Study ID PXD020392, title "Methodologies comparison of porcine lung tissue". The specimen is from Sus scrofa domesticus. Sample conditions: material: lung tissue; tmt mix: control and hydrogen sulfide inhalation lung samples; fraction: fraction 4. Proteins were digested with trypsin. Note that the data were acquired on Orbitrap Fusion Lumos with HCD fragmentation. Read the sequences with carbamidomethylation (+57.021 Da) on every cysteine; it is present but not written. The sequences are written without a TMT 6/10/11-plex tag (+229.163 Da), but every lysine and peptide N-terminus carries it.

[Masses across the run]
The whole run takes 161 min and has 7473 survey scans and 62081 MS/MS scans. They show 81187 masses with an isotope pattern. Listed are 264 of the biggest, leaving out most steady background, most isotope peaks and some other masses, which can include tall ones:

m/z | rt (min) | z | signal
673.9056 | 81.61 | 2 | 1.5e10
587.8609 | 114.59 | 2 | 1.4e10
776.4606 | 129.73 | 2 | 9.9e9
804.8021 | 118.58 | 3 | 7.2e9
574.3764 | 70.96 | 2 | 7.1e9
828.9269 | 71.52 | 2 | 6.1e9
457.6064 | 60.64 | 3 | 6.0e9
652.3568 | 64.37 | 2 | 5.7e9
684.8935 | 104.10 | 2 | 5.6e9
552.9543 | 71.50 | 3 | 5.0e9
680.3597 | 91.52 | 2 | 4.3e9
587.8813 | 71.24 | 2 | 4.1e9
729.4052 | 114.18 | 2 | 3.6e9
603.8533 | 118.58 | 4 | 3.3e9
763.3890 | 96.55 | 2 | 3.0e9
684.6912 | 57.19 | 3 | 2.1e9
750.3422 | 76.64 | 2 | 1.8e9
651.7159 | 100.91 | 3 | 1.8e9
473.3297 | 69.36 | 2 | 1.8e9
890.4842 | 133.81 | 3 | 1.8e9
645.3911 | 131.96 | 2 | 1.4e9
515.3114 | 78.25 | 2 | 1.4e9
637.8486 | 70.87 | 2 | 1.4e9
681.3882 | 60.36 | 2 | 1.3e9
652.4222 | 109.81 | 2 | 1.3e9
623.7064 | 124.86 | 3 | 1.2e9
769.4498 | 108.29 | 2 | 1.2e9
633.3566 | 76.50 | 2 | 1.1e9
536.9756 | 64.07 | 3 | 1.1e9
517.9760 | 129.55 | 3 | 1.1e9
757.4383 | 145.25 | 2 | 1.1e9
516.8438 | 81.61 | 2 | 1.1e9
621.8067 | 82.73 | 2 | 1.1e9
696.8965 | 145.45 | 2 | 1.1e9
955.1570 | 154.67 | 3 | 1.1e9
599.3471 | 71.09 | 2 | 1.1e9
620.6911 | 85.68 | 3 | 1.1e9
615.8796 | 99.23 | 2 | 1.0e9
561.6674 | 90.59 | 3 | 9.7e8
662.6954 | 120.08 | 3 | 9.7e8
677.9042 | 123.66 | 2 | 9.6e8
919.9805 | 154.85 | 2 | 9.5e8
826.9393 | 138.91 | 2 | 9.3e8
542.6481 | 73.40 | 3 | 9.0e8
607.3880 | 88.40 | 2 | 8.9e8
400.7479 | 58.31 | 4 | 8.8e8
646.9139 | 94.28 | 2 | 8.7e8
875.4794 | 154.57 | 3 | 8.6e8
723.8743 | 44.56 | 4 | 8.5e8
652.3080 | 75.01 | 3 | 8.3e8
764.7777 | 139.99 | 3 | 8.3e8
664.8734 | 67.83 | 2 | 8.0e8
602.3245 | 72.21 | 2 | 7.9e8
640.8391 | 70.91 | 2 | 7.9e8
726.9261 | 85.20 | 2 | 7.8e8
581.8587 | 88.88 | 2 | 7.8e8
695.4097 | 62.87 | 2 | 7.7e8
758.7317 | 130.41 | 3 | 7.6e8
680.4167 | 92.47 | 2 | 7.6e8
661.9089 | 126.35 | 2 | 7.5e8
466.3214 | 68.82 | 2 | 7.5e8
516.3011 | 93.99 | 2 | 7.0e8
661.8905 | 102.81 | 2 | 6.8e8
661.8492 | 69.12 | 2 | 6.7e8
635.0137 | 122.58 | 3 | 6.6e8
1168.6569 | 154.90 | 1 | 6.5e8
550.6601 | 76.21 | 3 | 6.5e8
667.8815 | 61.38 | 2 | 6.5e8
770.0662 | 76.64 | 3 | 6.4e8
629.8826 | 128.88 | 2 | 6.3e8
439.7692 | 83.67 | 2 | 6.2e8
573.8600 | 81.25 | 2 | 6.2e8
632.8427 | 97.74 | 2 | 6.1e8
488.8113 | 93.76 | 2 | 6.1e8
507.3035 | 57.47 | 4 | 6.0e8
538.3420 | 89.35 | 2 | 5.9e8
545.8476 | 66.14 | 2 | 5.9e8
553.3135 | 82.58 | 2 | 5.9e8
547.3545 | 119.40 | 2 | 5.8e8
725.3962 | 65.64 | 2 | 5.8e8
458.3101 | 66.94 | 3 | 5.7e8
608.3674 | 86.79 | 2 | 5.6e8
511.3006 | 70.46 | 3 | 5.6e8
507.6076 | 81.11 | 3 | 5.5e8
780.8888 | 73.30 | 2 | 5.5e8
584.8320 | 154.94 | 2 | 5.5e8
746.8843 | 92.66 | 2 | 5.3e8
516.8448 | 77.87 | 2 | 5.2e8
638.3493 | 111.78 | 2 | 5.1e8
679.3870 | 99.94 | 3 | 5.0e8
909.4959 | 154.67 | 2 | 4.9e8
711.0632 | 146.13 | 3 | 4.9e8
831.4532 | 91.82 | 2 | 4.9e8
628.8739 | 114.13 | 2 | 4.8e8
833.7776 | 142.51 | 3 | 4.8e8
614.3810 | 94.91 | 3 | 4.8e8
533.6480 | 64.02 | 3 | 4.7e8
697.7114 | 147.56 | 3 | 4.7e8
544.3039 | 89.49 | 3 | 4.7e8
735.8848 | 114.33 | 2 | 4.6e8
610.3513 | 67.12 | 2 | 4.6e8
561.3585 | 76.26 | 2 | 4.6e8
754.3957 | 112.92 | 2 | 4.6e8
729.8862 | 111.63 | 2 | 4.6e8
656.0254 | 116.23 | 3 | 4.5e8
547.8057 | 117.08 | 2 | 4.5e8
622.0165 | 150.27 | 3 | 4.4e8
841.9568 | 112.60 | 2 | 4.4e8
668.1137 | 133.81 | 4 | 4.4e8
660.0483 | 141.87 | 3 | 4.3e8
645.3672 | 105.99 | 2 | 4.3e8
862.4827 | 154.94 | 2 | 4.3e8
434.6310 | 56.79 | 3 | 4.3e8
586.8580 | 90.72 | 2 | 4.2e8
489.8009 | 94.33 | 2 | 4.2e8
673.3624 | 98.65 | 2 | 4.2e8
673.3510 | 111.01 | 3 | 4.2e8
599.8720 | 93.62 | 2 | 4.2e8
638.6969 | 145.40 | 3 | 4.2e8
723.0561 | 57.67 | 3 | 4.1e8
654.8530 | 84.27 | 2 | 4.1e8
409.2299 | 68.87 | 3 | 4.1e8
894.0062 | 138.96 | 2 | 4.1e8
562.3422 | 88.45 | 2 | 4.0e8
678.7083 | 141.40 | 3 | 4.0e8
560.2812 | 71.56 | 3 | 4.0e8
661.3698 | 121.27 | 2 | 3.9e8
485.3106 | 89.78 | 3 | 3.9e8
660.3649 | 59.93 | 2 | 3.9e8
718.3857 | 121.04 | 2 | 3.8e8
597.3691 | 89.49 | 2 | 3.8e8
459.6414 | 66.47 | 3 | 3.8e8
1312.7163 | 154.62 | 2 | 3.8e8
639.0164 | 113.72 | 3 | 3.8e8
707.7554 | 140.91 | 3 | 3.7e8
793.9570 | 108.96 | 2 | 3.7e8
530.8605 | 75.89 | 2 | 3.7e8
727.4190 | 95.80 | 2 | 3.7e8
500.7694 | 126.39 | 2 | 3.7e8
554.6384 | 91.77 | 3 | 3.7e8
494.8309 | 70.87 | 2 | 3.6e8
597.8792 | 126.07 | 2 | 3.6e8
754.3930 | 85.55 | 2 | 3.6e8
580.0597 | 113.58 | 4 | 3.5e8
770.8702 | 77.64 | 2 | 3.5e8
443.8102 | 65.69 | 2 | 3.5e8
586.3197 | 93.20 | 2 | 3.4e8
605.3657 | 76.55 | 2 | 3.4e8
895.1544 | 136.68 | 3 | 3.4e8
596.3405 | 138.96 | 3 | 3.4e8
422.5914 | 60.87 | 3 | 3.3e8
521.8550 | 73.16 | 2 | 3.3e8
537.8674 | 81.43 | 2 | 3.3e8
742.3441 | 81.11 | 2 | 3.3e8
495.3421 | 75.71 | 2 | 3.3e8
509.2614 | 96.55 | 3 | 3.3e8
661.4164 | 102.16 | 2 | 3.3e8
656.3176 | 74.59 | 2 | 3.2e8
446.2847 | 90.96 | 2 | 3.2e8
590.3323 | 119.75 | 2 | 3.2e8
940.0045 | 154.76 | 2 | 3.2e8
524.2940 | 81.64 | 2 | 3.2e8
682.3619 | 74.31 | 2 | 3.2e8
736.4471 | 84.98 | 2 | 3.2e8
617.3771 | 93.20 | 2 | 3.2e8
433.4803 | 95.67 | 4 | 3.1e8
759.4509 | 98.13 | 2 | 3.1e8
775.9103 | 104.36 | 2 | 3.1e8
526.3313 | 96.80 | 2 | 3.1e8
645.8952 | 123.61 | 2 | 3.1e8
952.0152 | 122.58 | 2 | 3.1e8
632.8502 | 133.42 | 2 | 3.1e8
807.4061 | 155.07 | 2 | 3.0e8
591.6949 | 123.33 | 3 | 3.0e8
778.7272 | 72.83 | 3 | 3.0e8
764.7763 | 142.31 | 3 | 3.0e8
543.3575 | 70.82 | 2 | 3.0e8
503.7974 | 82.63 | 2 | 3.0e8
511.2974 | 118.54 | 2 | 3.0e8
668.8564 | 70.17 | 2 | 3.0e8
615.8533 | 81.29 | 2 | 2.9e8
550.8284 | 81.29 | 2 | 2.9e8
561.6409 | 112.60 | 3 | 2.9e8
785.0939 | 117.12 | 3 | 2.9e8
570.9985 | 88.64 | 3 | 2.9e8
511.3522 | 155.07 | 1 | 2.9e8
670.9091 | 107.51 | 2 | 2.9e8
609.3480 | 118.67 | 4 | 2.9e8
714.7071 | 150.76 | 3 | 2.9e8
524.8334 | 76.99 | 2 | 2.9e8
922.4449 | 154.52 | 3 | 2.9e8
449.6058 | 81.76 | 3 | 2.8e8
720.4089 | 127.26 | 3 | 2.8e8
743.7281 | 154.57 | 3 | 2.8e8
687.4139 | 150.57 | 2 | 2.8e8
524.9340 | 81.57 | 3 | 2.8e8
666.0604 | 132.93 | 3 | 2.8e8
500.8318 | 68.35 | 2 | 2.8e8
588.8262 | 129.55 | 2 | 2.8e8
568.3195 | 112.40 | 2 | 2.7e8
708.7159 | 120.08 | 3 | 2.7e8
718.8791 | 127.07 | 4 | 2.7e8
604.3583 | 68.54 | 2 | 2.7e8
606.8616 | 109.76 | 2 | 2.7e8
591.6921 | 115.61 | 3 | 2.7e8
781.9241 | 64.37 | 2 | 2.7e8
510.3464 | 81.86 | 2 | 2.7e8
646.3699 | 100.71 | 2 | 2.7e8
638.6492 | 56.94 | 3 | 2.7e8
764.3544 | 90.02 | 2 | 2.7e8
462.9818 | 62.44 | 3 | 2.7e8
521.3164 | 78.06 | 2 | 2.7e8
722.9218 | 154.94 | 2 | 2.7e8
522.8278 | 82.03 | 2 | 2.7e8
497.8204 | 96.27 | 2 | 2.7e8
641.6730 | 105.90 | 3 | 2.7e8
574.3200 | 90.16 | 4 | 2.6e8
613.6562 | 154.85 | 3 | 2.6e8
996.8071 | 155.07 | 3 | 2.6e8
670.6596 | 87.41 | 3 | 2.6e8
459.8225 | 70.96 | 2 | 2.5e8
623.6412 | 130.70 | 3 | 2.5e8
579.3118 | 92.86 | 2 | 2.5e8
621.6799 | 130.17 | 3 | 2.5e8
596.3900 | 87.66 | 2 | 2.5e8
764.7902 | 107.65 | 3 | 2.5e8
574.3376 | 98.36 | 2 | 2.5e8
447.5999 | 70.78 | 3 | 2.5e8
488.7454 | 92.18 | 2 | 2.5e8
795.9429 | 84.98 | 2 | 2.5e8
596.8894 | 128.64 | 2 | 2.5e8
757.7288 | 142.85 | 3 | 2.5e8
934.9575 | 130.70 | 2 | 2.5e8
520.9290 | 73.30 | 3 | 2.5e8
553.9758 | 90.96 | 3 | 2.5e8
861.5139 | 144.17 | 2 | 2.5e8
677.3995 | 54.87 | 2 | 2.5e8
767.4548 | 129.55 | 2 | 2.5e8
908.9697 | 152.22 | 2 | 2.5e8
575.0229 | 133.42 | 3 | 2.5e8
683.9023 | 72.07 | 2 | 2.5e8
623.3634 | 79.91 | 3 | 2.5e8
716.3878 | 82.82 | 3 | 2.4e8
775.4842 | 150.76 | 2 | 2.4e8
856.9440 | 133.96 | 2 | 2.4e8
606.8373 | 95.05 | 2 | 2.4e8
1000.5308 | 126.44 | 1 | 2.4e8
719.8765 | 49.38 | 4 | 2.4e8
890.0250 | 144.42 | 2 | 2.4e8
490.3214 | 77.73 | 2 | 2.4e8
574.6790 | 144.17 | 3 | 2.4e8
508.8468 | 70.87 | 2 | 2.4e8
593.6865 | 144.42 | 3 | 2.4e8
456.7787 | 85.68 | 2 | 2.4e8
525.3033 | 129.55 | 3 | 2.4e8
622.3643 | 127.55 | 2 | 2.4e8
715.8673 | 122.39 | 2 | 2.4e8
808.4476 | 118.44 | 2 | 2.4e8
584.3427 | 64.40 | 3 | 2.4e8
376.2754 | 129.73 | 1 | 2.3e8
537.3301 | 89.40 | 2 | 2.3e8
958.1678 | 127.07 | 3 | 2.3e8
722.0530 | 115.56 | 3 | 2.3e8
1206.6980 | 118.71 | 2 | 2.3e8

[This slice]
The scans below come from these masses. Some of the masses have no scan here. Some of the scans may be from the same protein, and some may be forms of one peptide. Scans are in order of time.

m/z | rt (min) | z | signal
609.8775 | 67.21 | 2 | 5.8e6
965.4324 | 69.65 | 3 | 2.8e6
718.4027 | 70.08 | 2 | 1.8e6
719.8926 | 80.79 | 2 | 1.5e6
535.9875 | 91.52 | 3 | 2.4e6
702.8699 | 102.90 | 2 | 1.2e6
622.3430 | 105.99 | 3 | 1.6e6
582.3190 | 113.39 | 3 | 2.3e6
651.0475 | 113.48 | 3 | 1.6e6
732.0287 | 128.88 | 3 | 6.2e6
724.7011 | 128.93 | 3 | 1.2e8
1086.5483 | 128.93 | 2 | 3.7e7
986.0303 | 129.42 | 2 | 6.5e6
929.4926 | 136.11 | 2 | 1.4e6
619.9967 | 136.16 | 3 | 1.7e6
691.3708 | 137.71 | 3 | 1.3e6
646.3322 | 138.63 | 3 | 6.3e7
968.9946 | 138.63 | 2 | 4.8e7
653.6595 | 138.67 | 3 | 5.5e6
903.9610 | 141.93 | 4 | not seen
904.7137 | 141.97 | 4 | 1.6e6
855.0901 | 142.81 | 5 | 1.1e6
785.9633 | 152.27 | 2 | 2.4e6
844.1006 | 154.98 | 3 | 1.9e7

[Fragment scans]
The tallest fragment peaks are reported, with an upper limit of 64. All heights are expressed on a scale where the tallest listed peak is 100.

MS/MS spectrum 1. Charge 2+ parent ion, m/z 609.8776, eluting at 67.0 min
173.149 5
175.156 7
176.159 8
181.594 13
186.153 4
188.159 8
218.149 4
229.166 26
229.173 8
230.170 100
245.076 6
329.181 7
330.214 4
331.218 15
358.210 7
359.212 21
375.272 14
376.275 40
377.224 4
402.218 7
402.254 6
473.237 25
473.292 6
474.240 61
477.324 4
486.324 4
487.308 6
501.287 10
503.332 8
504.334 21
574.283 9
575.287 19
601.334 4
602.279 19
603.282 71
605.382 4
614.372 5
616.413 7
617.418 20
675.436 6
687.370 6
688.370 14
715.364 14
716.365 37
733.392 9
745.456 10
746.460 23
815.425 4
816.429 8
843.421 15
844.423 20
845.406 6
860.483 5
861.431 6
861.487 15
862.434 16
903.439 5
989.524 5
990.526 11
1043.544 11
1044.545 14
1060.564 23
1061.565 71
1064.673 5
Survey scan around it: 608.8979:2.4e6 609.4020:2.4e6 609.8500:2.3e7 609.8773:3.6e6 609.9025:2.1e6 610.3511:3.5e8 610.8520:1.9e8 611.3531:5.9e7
Ions assigned: tag ion 230.170, y_1 376.275, b_3 501.287, b_2 402.218, a_3 473.292, b_4 614.372, y_2 477.324, y_3 605.382
Sequence: DGVIQTK
Reliability: 0.55
Close rivals: TAAEQLK (0.05)
More than one peptide fits the precursor and some of the fragments.

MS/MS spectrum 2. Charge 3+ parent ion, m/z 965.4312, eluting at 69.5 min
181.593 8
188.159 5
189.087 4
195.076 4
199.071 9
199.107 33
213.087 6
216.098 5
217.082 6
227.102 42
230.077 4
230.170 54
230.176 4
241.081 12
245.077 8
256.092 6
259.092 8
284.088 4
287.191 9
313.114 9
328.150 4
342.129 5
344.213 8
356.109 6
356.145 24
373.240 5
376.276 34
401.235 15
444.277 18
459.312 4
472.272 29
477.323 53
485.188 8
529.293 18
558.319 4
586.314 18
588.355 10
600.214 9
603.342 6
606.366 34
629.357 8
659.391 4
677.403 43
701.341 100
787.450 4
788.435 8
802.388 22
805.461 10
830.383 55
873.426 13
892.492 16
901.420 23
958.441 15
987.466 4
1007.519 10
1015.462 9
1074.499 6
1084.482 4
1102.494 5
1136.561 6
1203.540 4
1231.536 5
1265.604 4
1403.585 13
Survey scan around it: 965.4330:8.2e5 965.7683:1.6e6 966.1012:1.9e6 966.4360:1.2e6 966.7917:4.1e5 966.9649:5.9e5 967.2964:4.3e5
Ions assigned: b_7 701.341, b_8 830.383, tag ion 230.170, y_2 477.323, y_4 677.403, PE internal 227.102, y_1 376.276, y_3 606.366, PE-CO internal 199.107, b_4 472.272, PEE internal 356.145, b_9 901.420, a_8 802.388, a_4 444.277, b_6 586.314, b_5 529.293, y_6 892.492, b_3 401.235, b_10 958.441, a_9 873.426, b_15 1403.585, EE-H2O internal 241.081, y_5 805.461, y_7 1007.519, y_3-H2O 588.355, b_1 287.191, b_11 1015.462, PEEED internal 600.214, SE-H2O internal 199.071, PEEE internal 485.188, b_2 344.213, y_5-NH3 788.435, DE internal 245.077, EE internal 259.092, DP internal 213.087, a_12 1074.499, SE internal 217.082, y_8 1136.561, b_12 1102.494, DPE internal 342.129, a_3 373.240, b_13 1231.536, SQ internal 216.098, GGD internal 230.077, y_2-H2O 459.312, y_9 1265.604, a_13 1203.540, y_5-H2O 787.450, SE-CO internal 189.087, a_6 558.319, a_11 987.466, b_12-H2O 1084.482, y_4-H2O 659.391
Sequence: GGGAGGDEAGGSEGDPEEEDSQAETK
Reliability: 0.99

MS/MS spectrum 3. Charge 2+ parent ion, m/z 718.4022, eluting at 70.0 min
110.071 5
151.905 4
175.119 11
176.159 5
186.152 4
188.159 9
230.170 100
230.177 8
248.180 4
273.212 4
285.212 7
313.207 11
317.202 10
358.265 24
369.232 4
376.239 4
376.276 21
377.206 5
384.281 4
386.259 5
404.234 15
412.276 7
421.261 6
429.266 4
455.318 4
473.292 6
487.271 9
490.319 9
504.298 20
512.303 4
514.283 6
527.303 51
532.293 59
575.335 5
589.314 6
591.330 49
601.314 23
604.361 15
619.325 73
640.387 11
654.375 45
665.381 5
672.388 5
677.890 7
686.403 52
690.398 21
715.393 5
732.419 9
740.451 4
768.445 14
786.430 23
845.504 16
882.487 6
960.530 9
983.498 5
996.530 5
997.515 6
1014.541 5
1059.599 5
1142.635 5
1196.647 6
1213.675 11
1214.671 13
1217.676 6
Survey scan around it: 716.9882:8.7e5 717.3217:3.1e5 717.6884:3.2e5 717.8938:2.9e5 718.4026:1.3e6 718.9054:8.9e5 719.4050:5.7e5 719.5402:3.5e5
Ions assigned: tag ion 230.170, precursor-CH4SO(2+) 686.403, b_3-CH4SO 527.303, y_1-H2O 358.265, y_1 376.276, y_5 845.504, y_3 604.361, b_5-CH4SO 768.445, b_4-CH4SO 640.387, y_2 490.319, y_4 732.419, y_6 960.530, b_2-CH4SO 412.276, b_6-CH4SO 882.487, y_2-NH3 473.292, y_7 1059.599, b_7-CH4SO 996.530, b_1 377.206, y_4-NH3 715.393
Sequence: M[+15.9949]VDLQNNK
Reliability: 0.90

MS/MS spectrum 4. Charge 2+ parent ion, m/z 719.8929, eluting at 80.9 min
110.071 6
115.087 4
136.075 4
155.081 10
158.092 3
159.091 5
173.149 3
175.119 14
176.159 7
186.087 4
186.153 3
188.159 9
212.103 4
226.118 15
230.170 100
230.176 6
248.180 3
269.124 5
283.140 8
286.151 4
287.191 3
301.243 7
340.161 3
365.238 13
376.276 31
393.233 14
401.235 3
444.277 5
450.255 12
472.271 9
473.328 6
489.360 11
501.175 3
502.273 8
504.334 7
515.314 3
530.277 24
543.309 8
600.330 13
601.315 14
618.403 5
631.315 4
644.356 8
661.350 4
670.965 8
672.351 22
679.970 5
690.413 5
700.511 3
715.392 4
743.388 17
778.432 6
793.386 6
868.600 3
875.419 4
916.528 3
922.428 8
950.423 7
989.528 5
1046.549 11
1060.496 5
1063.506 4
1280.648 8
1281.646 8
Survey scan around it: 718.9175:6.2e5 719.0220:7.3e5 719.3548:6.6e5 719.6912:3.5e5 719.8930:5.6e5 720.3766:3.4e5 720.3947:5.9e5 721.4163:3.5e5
Ions assigned: tag ion 230.170, y_1 376.276, b_1 393.233, a_1 365.238, b_2 450.255, y_2 489.360, y_7 1046.549, a_6 922.428, b_6 950.423, y_4 778.432, y_6 989.528, y_3 618.403, GPN internal 269.124, b_4 661.350, b_7 1063.506, imm Y 136.075, PNCE internal 501.175
Sequence: YGPNCELK
Reliability: 0.99

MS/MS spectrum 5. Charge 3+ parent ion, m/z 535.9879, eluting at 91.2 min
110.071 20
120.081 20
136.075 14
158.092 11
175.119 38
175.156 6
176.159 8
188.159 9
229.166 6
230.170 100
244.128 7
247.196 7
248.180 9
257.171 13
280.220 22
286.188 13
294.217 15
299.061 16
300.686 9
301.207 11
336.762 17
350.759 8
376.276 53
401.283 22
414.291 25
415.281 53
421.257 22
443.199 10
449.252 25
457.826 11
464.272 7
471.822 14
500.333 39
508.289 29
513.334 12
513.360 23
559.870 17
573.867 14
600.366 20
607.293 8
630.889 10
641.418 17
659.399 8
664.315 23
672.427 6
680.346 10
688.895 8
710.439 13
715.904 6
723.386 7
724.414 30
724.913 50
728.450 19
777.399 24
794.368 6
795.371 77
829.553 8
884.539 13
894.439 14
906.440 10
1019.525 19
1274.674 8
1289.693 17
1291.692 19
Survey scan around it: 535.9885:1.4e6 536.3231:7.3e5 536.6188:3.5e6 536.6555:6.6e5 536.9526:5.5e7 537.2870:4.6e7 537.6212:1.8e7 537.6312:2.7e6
Ions assigned: tag ion 230.170, b_3(2+) 415.281, b_5(2+) 500.333, y_1 175.119, y_7 777.399, y_6 664.315, imm F 120.081, y_9 1019.525, b_1(2+) 294.217, b_6(2+) 573.867, b_4(2+) 471.822, y_1-NH3 158.092, y_8 906.440, b_7(2+) 630.889, y_4-NH3 443.199, b_3 829.553, b_8(2+) 659.399, y_5 607.293, b_2(2+) 350.759
Sequence: KLEIGFNGNR
Reliability: 0.99
Probable co-eluting peptide: SFSEDVISHK, charge 3, m/z 536.30; its peaks: y_1 376.276, b_2 464.272, y_2 513.334, y_3 600.366, b_4 680.346, b_5 795.371, b_6 894.439

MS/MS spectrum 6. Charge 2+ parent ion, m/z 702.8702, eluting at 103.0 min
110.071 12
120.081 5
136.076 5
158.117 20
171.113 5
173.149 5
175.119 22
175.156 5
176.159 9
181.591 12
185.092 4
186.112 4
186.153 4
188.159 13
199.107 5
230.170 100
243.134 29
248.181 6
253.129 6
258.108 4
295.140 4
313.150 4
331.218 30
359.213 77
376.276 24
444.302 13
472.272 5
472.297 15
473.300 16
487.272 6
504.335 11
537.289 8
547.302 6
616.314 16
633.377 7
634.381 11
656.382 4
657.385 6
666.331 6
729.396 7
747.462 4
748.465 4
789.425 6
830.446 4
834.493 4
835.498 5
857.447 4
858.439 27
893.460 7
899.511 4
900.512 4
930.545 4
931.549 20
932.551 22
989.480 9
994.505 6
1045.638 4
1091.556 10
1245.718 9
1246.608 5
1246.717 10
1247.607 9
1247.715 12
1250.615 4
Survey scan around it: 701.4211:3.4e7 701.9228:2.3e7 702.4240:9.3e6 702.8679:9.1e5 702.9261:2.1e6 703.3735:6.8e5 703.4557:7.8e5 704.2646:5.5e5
Ions assigned: tag ion 230.170, b_1 359.213, a_1 331.218, b_5 858.439, y_1 175.119, b_3 616.314, b_6 989.480, b_4 729.396, y_4 547.302, b_2 487.272, y_6 789.425, a_5 830.446
Sequence: EQELEMLQR
Reliability: 0.99

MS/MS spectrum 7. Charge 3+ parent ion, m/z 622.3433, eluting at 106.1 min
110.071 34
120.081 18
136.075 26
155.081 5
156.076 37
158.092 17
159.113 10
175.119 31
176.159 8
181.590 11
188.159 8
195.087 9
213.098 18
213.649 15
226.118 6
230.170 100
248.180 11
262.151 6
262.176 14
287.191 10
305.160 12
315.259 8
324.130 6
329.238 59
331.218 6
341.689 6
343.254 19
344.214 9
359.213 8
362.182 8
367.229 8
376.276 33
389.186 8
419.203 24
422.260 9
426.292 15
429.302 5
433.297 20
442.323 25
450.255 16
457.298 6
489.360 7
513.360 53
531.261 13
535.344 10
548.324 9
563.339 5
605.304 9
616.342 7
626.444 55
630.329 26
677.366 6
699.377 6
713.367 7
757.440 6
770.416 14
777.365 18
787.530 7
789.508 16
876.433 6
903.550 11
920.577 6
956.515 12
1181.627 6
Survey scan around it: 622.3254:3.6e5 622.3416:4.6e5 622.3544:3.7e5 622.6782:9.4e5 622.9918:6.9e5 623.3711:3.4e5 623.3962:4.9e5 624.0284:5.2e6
Ions assigned: tag ion 230.170, b_1 329.238, y_1 175.119, y_1-NH3 158.092, b_2 426.292, y_7-CH4SO 770.416, y_9-CH4SO 956.515, y_5 616.342, y_11-CH4SO 1181.627, y_6-CH4SO 699.377
Sequence: VPPPPQSVAM[+15.9949]AEQLR
Reliability: 0.90

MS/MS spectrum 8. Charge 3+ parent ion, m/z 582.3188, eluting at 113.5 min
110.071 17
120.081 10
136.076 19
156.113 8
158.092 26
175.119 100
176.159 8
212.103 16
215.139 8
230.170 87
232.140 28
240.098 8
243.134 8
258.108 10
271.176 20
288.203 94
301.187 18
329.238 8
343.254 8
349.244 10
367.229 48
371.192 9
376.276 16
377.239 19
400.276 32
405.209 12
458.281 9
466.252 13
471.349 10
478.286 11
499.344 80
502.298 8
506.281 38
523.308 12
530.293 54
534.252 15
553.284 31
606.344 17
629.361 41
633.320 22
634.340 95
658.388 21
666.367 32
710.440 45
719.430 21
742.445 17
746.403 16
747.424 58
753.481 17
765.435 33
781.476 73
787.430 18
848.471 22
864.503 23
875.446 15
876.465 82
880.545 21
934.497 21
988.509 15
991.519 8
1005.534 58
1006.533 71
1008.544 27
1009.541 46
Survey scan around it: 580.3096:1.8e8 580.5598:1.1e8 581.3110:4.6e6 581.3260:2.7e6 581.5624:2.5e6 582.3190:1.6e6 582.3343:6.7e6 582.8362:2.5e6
Ions assigned: y_1 175.119, tag ion 230.170, b_2 530.293, b_1 367.229, b_3 629.361, y_1-NH3 158.092, y_5 633.320, imm Y 136.076, b_4 742.445, imm H 110.071, y_6 746.403, y_4 534.252, y_7 875.446, y_3 405.209, LQE internal 371.192, a_2 502.298
Sequence: HYVLQELVETER
Reliability: 0.99

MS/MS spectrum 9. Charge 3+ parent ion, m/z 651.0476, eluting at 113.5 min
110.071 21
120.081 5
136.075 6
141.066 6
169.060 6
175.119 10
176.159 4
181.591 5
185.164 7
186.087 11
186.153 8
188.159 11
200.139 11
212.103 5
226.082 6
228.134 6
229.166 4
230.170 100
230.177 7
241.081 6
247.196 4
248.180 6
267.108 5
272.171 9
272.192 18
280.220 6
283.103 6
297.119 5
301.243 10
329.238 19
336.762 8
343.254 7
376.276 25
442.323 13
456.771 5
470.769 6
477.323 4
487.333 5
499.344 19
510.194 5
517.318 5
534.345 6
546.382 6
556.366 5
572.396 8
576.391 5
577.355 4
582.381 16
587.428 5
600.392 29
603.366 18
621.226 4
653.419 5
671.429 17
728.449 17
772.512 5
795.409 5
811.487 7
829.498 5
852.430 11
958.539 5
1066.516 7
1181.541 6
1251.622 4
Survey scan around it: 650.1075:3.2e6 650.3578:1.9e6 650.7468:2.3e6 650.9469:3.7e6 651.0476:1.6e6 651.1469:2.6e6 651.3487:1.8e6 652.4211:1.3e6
Ions assigned: tag ion 230.170, y_1 376.276, y_3 546.382, imm F 120.081, b_1 587.428, y_9 1251.622
Sequence: KIPGFCDEGLK
Reliability: 0.55

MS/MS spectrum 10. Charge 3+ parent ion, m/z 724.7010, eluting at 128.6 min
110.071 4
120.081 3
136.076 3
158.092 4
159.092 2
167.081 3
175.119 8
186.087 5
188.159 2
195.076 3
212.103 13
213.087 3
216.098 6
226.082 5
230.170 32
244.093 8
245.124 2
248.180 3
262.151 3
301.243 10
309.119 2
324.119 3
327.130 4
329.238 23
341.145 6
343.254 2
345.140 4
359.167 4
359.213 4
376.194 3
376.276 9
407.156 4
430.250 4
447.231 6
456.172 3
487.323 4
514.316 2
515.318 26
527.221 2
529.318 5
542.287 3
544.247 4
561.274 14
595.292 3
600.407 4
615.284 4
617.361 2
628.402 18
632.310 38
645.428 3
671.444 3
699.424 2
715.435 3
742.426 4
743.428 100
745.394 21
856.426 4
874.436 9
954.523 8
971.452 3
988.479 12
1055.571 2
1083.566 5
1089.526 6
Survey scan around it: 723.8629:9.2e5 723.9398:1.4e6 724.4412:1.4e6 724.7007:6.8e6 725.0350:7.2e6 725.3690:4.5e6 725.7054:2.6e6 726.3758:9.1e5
Ions assigned: b_4 743.428, y_6 632.310, tag ion 230.170, b_2 515.318, b_1 329.238, y_7 745.394, b_3 628.402, y_5 561.274, PN internal 212.103, y_9 988.479, a_1 301.243, y_8 874.436, y_1 175.119, b_6 954.523, NE internal 244.093, y_4 447.231, PNE internal 341.145, TN internal 216.098, y_10 1089.526, NE-H2O internal 226.082, b_7 1083.566, AN internal 186.087, y_5-NH3 544.247, y_3-NH3 359.167, y_6-NH3 615.284, DPN internal 327.130, y_1-NH3 158.092, y_8-H2O 856.426, a_2 487.323, a_3 600.407, NET internal 345.140, y_2 262.151, y_3 376.194, a_4 715.435, y_9-NH3 971.452, DP internal 213.087, DPNE internal 456.172, imm W 159.092, y_2-NH3 245.124, a_7 1055.571
Sequence: VWLDPNETNEIANANSR
Reliability: 0.99

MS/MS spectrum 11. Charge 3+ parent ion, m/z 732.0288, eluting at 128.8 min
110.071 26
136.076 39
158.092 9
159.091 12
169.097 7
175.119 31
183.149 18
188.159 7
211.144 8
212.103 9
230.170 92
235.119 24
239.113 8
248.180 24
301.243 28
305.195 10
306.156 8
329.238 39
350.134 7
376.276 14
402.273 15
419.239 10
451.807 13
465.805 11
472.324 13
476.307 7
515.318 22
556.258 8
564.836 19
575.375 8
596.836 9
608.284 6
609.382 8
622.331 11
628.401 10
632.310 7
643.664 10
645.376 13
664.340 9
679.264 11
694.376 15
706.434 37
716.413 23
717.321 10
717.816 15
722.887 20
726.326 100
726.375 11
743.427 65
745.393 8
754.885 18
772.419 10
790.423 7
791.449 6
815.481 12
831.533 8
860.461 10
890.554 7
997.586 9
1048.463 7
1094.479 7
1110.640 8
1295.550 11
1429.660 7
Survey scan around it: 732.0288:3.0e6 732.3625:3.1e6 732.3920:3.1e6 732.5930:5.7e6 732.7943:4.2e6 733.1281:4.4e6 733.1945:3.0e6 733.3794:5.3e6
Relative to scan 10, this peptide measures about 21.98 Da heavier. Recurring here: that scan's b_1, b_2, b_3, b_4, y_1, y_6 and y_7.
Ions assigned: y_13(2+) 726.326, tag ion 230.170, b_4 743.427, b_1 329.238, y_1 175.119, a_1 301.243, b_2 515.318, y_13-NH3(2+) 717.816, imm W 159.091, y_13-H2O(2+) 717.321, b_3 628.401, y_1-NH3 158.092, y_10(2+) 556.258, y_7 745.393, y_10-NH3 1094.479, y_6 632.310
Sequence: VWLDPNETNEIANANSR with a sodium ion in place of a proton (+21.982 Da); the site is not settled
Reliability: 0.90

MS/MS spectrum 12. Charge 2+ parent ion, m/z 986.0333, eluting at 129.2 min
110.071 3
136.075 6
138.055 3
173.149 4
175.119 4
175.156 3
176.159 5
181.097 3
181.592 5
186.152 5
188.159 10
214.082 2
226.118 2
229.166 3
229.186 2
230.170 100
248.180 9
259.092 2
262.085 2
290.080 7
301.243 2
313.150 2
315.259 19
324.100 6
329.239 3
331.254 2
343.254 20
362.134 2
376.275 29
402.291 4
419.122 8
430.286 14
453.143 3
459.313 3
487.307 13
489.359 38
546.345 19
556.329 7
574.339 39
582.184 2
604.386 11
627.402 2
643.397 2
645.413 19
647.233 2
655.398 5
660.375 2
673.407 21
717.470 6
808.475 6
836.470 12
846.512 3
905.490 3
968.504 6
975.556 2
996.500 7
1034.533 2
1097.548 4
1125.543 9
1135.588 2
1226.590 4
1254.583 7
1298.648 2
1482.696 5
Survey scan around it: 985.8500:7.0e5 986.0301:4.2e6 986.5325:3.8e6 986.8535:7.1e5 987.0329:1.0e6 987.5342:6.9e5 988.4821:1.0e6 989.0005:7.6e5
Ions assigned: tag ion 230.170, b_4 574.339, y_2 489.359, y_1 376.275, b_5 673.407, b_1 343.254, a_1 315.259, a_4 546.345, a_5 645.413, b_2 430.286, b_3 487.307, b_6 836.470, y_3 604.386, b_8 1125.543, CEE internal 419.122, b_9 1254.583, b_4-H2O 556.329, CE internal 290.080, b_7 996.500, imm Y 136.075, YC internal 324.100, a_6 808.475, a_7 968.504, y_4 717.470, b_11 1482.696, b_5-H2O 655.398, a_8 1097.548, a_2 402.291, a_9 1226.590, y_5 846.512, YCE internal 453.143, a_3 459.313, YCEE internal 582.184, CE-CO internal 262.085, y_7 1135.588, EE internal 259.092, y_8 1298.648, y_6 975.556
Sequence: LSGSVYCEEIDIK
Reliability: 0.99

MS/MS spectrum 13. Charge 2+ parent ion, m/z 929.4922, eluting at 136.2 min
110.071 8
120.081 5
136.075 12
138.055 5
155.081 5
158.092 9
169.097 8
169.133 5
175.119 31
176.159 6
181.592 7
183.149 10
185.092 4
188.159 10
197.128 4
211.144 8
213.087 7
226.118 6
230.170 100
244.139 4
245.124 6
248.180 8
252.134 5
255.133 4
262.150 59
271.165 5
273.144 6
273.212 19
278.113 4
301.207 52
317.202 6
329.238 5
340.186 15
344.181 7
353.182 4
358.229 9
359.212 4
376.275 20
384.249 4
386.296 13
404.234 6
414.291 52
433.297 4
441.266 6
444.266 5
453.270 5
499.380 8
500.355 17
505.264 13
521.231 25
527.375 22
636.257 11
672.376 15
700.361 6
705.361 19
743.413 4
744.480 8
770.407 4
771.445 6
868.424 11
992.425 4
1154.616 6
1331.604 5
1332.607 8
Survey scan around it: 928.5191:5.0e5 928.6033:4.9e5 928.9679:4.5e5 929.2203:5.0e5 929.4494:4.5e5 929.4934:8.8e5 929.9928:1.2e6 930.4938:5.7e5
Ions assigned: tag ion 230.170, y_2 262.150, b_2 414.291, b_1 301.207, y_1 175.119, y_5 521.231, b_3 527.375, a_1 273.212, PLE internal 340.186, a_2 386.296, y_6 636.257, LP-CO internal 183.149, y_1-NH3 158.092, LP internal 211.144, y_12 iso1 1332.607, a_3 499.380, y_2-NH3 245.124, y_12 1331.604, LPLE internal 453.270, y_9 992.425, y_2-H2O 244.139
Sequence: ALLPLELQDDGSDSR
Reliability: 0.99
Probable co-eluting peptide: SSVSDYVNYDIIVR, charge 2, m/z 929.99; its peaks: b_2 404.234, y_4 500.355, b_5 705.361, b_6 868.424, y_9 1154.616

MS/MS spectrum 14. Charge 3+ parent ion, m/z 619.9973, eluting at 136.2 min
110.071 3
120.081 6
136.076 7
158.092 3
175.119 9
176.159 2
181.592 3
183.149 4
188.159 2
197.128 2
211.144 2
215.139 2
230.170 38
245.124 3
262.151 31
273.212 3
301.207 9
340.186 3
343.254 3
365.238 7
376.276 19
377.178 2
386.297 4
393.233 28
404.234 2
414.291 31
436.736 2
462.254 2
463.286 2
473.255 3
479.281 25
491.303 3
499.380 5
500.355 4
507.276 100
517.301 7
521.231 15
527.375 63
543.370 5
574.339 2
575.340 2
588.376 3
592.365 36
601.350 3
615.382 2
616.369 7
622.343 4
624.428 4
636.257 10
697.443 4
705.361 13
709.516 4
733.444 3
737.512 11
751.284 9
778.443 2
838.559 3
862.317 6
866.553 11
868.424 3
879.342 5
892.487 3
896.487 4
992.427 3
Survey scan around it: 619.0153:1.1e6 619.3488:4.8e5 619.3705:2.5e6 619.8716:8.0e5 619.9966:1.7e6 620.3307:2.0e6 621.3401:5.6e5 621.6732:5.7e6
Same neutral mass as scan 13, at another charge and at about the same time. The peaks in common include that scan's b_1, b_2, b_3, y_1, y_2, y_5, y_6 and y_9.
Ions assigned: b_3 527.375, tag ion 230.170, b_2 414.291, y_2 262.151, y_5 521.231, b_5 737.512, b_6 866.553, y_6 636.257, y_1 175.119, y_7 751.284, b_1 301.207, y_8-NH3 862.317, y_8 879.342, a_3 499.380, a_2 386.297, b_4 624.428, a_5 709.516, PLE internal 340.186, y_9 992.427, y_2-NH3 245.124, y_1-NH3 158.092, a_6 838.559, a_1 273.212, y_3 377.178
Sequence: ALLPLELQDDGSDSR
Reliability: 0.99

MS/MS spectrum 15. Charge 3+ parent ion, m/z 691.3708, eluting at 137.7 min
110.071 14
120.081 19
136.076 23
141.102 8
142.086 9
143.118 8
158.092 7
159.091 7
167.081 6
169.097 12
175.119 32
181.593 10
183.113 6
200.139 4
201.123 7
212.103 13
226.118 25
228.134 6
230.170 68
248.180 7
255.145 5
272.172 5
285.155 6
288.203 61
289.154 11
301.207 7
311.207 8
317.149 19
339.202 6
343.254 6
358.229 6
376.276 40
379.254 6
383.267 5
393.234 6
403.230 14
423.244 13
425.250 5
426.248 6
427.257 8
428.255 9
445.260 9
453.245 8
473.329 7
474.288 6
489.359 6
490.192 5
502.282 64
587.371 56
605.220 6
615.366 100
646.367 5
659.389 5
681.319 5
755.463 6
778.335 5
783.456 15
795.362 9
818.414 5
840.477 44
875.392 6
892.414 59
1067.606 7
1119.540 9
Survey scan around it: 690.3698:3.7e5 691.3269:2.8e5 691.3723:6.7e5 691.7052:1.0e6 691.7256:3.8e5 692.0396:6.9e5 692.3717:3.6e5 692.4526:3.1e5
Ions assigned: b_5 615.366, tag ion 230.170, b_4 502.282, y_2 288.203, y_7 892.414, a_5 587.371, b_8 840.477, y_1 175.119, PAG internal 226.118, imm Y 136.076, b_7 783.456, y_3 403.230, PN internal 212.103, PA internal 169.097, y_9 1119.540, y_6 795.362, b_3 445.260, PAGIN internal 453.245, PA-CO internal 141.102, y_1-NH3 158.092, b_10 1067.606, b_1 301.207, GIPA internal 339.202, y_7-NH3 875.392, b_2 358.229, PNYDD internal 605.220, GIN internal 285.155, IN internal 228.134, a_7 755.463, a_4 474.288, y_6-NH3 778.335, y_5 681.319, PNYD internal 490.192, IN-CO internal 200.139
Sequence: AGSGIPAGINIPNYDDLR
Reliability: 0.99

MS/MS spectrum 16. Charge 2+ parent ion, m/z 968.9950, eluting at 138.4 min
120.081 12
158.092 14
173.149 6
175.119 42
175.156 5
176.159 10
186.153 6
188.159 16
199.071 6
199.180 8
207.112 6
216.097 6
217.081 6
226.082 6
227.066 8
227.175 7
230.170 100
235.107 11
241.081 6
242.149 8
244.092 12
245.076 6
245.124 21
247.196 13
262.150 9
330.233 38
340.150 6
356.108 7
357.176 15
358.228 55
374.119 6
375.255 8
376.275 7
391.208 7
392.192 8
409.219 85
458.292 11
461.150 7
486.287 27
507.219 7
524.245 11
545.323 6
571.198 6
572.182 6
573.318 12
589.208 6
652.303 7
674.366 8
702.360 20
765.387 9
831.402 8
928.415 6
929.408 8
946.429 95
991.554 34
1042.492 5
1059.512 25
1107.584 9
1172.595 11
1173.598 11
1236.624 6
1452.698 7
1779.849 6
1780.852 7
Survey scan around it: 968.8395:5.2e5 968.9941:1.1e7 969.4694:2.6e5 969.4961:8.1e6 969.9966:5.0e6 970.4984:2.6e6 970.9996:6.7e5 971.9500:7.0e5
Ions assigned: tag ion 230.170, b_6 946.429, y_3 409.219, b_1 358.228, y_1 175.119, a_1 330.233, y_8 991.554, b_2 486.287, b_7 1059.512, y_2-NH3 245.124, b_4 702.360, LQD internal 357.176, y_1-NH3 158.092, QD internal 244.092, b_3 573.318, imm F 120.081, FS internal 235.107, b_8 iso1 1173.598, y_4 524.245, b_8 1172.595, a_2 458.292, y_2 262.150, y_6 765.387, ED-H2O internal 227.066, b_6-NH3 929.408, y_3-NH3 392.192, b_5 831.402, LL-CO internal 199.180, LQ internal 242.149, a_4 674.366, y_5 652.303, EED-H2O internal 356.108, SEED internal 461.150, LL internal 227.175, y_4-NH3 507.219, y_3-H2O 391.208, SE-H2O internal 199.071, QS internal 216.097, ED internal 245.076, a_3 545.323, SE internal 217.081, EED internal 374.119, b_6-H2O 928.415, FS-CO internal 207.112, b_7-NH3 1042.492
Sequence: QQSEEDLLLQDFSR
Reliability: 0.99

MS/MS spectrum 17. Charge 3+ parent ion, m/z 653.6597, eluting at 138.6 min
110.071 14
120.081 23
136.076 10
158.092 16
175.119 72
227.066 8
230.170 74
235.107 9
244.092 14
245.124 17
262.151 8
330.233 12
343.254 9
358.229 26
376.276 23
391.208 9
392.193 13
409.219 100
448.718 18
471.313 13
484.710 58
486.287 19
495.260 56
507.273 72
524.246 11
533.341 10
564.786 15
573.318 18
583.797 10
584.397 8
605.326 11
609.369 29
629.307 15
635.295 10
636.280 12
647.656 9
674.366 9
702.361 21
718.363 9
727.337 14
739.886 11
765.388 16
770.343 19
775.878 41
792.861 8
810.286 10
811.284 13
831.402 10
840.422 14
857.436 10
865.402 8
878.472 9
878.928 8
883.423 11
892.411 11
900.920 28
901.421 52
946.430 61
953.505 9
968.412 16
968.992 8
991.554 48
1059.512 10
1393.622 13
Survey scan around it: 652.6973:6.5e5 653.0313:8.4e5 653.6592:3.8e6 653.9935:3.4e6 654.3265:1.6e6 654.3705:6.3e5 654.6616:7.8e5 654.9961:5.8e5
Compared with scan 16, this peptide measures about 21.98 Da heavier. The peaks in common include that scan's b_4, b_5, y_1, y_2, y_3, y_4, y_6 and y_8. Shifted by that mass: that scan's b_6 to 968.412.
Ions assigned: y_3 409.219, tag ion 230.170, y_1 175.119, y_8 991.554, b_1 358.229, imm F 120.081, b_4 702.361, b_2 486.287, b_3 573.318, y_2-NH3 245.124, y_6 765.388, y_1-NH3 158.092, b_6 968.412, y_9(2+) 564.786, y_10(2+) 629.307, y_3-NH3 392.193, a_1 330.233, y_4 524.246, b_5 831.402, precursor-H2O(3+) 647.656, y_3-H2O 391.208, a_4 674.366, y_7 878.472, y_13-NH3(2+) 792.861, y_2 262.151
Sequence: QQSEEDLLLQDFSR + a sodium ion in place of a proton (+21.982 Da) (site open)
Reliability: 0.90

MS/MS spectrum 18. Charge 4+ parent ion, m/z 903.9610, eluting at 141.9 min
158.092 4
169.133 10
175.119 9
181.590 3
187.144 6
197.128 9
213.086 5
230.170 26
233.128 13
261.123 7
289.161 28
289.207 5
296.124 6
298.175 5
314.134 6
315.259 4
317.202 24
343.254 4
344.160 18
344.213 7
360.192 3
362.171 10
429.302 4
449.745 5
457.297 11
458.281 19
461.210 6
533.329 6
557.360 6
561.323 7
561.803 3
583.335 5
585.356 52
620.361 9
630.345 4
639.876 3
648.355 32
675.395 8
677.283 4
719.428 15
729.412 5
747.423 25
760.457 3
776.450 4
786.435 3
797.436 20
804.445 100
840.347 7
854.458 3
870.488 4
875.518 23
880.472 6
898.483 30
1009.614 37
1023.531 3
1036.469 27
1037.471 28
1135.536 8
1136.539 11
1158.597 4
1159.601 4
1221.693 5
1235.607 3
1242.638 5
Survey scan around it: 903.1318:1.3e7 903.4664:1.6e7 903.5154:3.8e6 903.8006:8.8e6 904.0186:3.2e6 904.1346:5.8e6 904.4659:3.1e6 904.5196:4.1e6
Ions assigned: y_2 289.161, tag ion 230.170, y_1 175.119, b_8(2+) 675.395, b_6(2+) 583.335, y_1-NH3 158.092, b_7(2+) 639.876
Sequence: KYEAQSLALDGCSQDEGAVISQISDISNR
Reliability: 0.60
Probable co-eluting peptide: NLQPDTPYTITVVPVYSEGDGGR, charge 3, m/z 903.13; its peaks: b_2 457.297, y_5 461.210, b_3 585.356, y_7 677.283, b_5 797.436, y_8 840.347, b_6 898.483, y_10 1036.469, y_11 1135.536, b_8 1158.597

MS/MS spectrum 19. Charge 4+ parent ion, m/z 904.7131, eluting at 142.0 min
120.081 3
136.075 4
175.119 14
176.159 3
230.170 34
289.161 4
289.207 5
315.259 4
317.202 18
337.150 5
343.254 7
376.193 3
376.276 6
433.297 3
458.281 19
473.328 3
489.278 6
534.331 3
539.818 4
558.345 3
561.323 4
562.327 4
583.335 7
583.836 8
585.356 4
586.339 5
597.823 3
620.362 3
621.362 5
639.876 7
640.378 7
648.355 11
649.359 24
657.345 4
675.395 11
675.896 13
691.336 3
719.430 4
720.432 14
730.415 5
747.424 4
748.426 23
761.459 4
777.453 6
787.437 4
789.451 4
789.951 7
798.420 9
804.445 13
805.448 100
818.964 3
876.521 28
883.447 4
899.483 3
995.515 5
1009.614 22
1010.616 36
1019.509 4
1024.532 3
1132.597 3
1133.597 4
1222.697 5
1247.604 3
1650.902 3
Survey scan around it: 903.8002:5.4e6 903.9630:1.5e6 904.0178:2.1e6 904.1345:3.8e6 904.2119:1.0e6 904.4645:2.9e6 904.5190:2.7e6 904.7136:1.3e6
Ions assigned: tag ion 230.170, y_1 175.119, b_8(2+) iso1 675.896, b_8(2+) 675.395, b_6(2+) iso1 583.836, b_7(2+) iso1 640.378, b_10(2+) iso1 789.951, b_6(2+) 583.335, b_7(2+) 639.876, y_4 489.278, y_9 1019.509, y_2 289.161, imm Y 136.075, b_5(2+) 539.818, b_10(2+) 789.451, y_10 iso1 1133.597, y_6 691.336, y_3 376.193, y_10 1132.597
Sequence: KYEAQSLALDGCSQDEGAVISQISDISNR as its M+3 isotope
Reliability: 0.90

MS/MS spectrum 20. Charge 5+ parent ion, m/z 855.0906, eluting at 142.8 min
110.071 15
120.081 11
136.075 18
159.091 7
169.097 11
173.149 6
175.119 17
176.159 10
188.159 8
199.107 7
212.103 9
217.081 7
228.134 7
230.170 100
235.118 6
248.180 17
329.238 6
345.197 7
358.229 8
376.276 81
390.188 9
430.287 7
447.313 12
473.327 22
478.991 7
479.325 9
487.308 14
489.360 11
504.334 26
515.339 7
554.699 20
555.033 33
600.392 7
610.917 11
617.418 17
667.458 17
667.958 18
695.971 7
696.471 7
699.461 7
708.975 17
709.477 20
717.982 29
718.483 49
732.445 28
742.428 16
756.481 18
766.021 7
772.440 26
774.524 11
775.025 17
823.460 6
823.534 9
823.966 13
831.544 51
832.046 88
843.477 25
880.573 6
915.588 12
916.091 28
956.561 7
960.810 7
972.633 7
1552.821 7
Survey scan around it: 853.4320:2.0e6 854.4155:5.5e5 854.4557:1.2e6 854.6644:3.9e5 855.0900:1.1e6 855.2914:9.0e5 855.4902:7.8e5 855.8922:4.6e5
Ions assigned: tag ion 230.170, b_11(2+) iso1 832.046, y_1 376.276, b_11(2+) 831.544, b_9(2+) iso1 718.483, b_11(3+) iso1 555.033, b_9(2+) 717.982, y_4 732.445, y_2 504.334, b_9-H2O(2+) iso1 709.477, b_11(3+) 554.699, b_8(2+) iso1 667.958, b_9-H2O(2+) 708.975, b_8(2+) 667.458, y_3 617.418, b_10(2+) iso1 775.025, y_2-NH3 487.308, b_13(2+) 915.588, b_10(2+) 774.524, b_7(2+) 610.917, b_9(3+) iso1 479.325, y_3-NH3 600.392, y_29-H2O(2+) 1552.821, b_9(3+) 478.991
Sequence: RKPVLPALTINPAIAEGPSPTSEGASEANLVDLQK
Reliability: 0.90

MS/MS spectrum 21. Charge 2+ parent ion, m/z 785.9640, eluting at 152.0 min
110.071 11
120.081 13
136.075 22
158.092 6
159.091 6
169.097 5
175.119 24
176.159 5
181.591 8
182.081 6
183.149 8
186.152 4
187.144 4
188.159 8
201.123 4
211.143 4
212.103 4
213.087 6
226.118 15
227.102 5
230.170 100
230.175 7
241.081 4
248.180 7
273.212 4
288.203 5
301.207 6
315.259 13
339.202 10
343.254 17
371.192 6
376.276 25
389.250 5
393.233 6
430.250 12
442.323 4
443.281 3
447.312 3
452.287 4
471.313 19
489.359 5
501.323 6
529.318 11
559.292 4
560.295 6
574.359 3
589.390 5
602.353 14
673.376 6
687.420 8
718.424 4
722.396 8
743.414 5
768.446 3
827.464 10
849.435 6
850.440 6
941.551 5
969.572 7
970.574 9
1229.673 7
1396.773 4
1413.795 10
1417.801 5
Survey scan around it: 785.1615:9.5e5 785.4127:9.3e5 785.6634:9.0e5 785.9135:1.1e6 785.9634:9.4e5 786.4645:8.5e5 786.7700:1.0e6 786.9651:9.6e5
Ions assigned: tag ion 230.170, y_1 175.119, b_2 471.313, b_1 343.254, b_3 602.353, a_1 315.259, PQL internal 339.202, b_5 827.464, y_8 969.572, y_1-NH3 158.092, y_3 389.250, y_2 288.203, PQLL internal 452.287, a_3 574.359
Sequence: IQMPQLLETLR
Reliability: 0.99

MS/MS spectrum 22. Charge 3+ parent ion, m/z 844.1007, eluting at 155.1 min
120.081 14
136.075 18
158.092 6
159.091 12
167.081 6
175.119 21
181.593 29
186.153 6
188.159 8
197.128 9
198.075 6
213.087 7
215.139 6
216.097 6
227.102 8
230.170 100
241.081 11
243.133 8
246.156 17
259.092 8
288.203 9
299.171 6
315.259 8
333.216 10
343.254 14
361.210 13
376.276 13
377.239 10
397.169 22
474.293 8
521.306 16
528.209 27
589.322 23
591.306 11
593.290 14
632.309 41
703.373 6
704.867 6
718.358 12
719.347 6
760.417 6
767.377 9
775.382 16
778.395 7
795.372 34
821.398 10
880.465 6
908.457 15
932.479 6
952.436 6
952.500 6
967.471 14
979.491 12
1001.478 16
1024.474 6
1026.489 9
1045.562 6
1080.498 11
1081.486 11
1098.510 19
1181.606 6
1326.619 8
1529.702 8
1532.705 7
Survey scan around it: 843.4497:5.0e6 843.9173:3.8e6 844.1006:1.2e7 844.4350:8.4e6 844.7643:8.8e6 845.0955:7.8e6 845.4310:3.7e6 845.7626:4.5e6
Ions assigned: tag ion 230.170, y_1 175.119, y_2 246.156, b_5 775.382, b_7 1001.478, imm F 120.081, b_4 718.358, b_1 377.239, b_2 474.293, y_1-NH3 158.092, y_9 932.479, y_10 1045.562, y_7 703.373
Sequence: FPEDGPELEEILTQLASADAR
Reliability: 0.99

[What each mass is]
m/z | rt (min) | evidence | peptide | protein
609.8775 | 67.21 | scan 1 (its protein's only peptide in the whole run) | DGVIQTK (uncertain) | OSBPL8, if the peptide is right (rests on one peptide)
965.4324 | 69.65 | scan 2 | GGGAGGDEAGGSEGDPEEEDSQAETK | TACC1
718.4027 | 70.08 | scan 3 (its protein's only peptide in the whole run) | M[+15.9949]VDLQNNK | ASPN (rests on one peptide)
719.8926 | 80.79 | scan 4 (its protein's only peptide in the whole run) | YGPNCELK | EGF-like domain-containing protein (A0A8D0Y2K5) (rests on one peptide)
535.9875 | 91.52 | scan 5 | KLEIGFNGNR | TM9SF3
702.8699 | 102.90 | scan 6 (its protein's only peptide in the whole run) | EQELEMLQR | CACTIN (rests on one peptide)
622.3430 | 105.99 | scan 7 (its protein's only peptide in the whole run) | VPPPPQSVAM[+15.9949]AEQLR | SHC-transforming protein 1 (A0A480VMH0) (rests on one peptide)
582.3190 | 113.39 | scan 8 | HYVLQELVETER | non-specific serine/threonine protein kinase (A0A4X1TS46)
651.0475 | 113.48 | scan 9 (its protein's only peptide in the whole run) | KIPGFCDEGLK (uncertain) | SERINC3, if the peptide is right (rests on one peptide)
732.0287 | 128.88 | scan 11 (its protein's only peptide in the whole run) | VWLDPNETNEIANANSR plus a sodium ion in place of a proton (+21.982 Da), site not determined | Large ribosomal subunit protein eL19 (A0A8D1PHA0) (rests on one peptide)
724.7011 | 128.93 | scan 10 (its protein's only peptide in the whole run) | VWLDPNETNEIANANSR | Large ribosomal subunit protein eL19 (A0A8D1PHA0) (rests on one peptide)
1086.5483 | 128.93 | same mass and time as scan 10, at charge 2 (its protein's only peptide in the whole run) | VWLDPNETNEIANANSR | Large ribosomal subunit protein eL19 (A0A8D1PHA0) (rests on one peptide)
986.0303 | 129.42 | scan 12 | LSGSVYCEEIDIK | OGN
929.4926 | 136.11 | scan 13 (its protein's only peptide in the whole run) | ALLPLELQDDGSDSR | VPS72 (rests on one peptide)
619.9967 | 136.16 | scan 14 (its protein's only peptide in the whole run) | ALLPLELQDDGSDSR | VPS72 (rests on one peptide)
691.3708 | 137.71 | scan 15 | AGSGIPAGINIPNYDDLR | Dipeptidyl peptidase 3 (A0A8D1RQQ5)
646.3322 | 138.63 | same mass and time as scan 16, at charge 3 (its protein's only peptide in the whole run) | QQSEEDLLLQDFSR | SSR3 (rests on one peptide)
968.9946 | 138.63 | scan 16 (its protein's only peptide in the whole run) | QQSEEDLLLQDFSR | SSR3 (rests on one peptide)
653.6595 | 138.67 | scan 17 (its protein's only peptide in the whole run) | QQSEEDLLLQDFSR, carrying a sodium ion in place of a proton (+21.982 Da) at an undetermined site | SSR3 (rests on one peptide)
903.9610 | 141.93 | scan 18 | KYEAQSLALDGCSQDEGAVISQISDISNR (uncertain) | TACC1, if the peptide is right
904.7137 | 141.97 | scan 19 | KYEAQSLALDGCSQDEGAVISQISDISNR as its M+3 isotope | TACC1
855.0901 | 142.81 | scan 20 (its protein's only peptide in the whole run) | RKPVLPALTINPAIAEGPSPTSEGASEANLVDLQK | MAP2K2 (rests on one peptide)
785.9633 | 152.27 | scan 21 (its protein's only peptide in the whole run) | IQMPQLLETLR | B3GLCT (rests on one peptide)
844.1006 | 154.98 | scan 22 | FPEDGPELEEILTQLASADAR | Dipeptidyl peptidase 3 (A0A8D1RQQ5)

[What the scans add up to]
- Scans 2 and 19: 2 peptides of Transforming, acidic coiled-coil containing protein 1 (TACC1, A0A0B8RVF7). These scans cover residues 24-49 and 475-503 of its 809 residues. Scan 18 may belong here too.
- Scans 15 and 22: 2 peptides of Dipeptidyl peptidase 3 (A0A8D1RQQ5). These scans cover residues 402-419 and 725-745 of its 758 residues.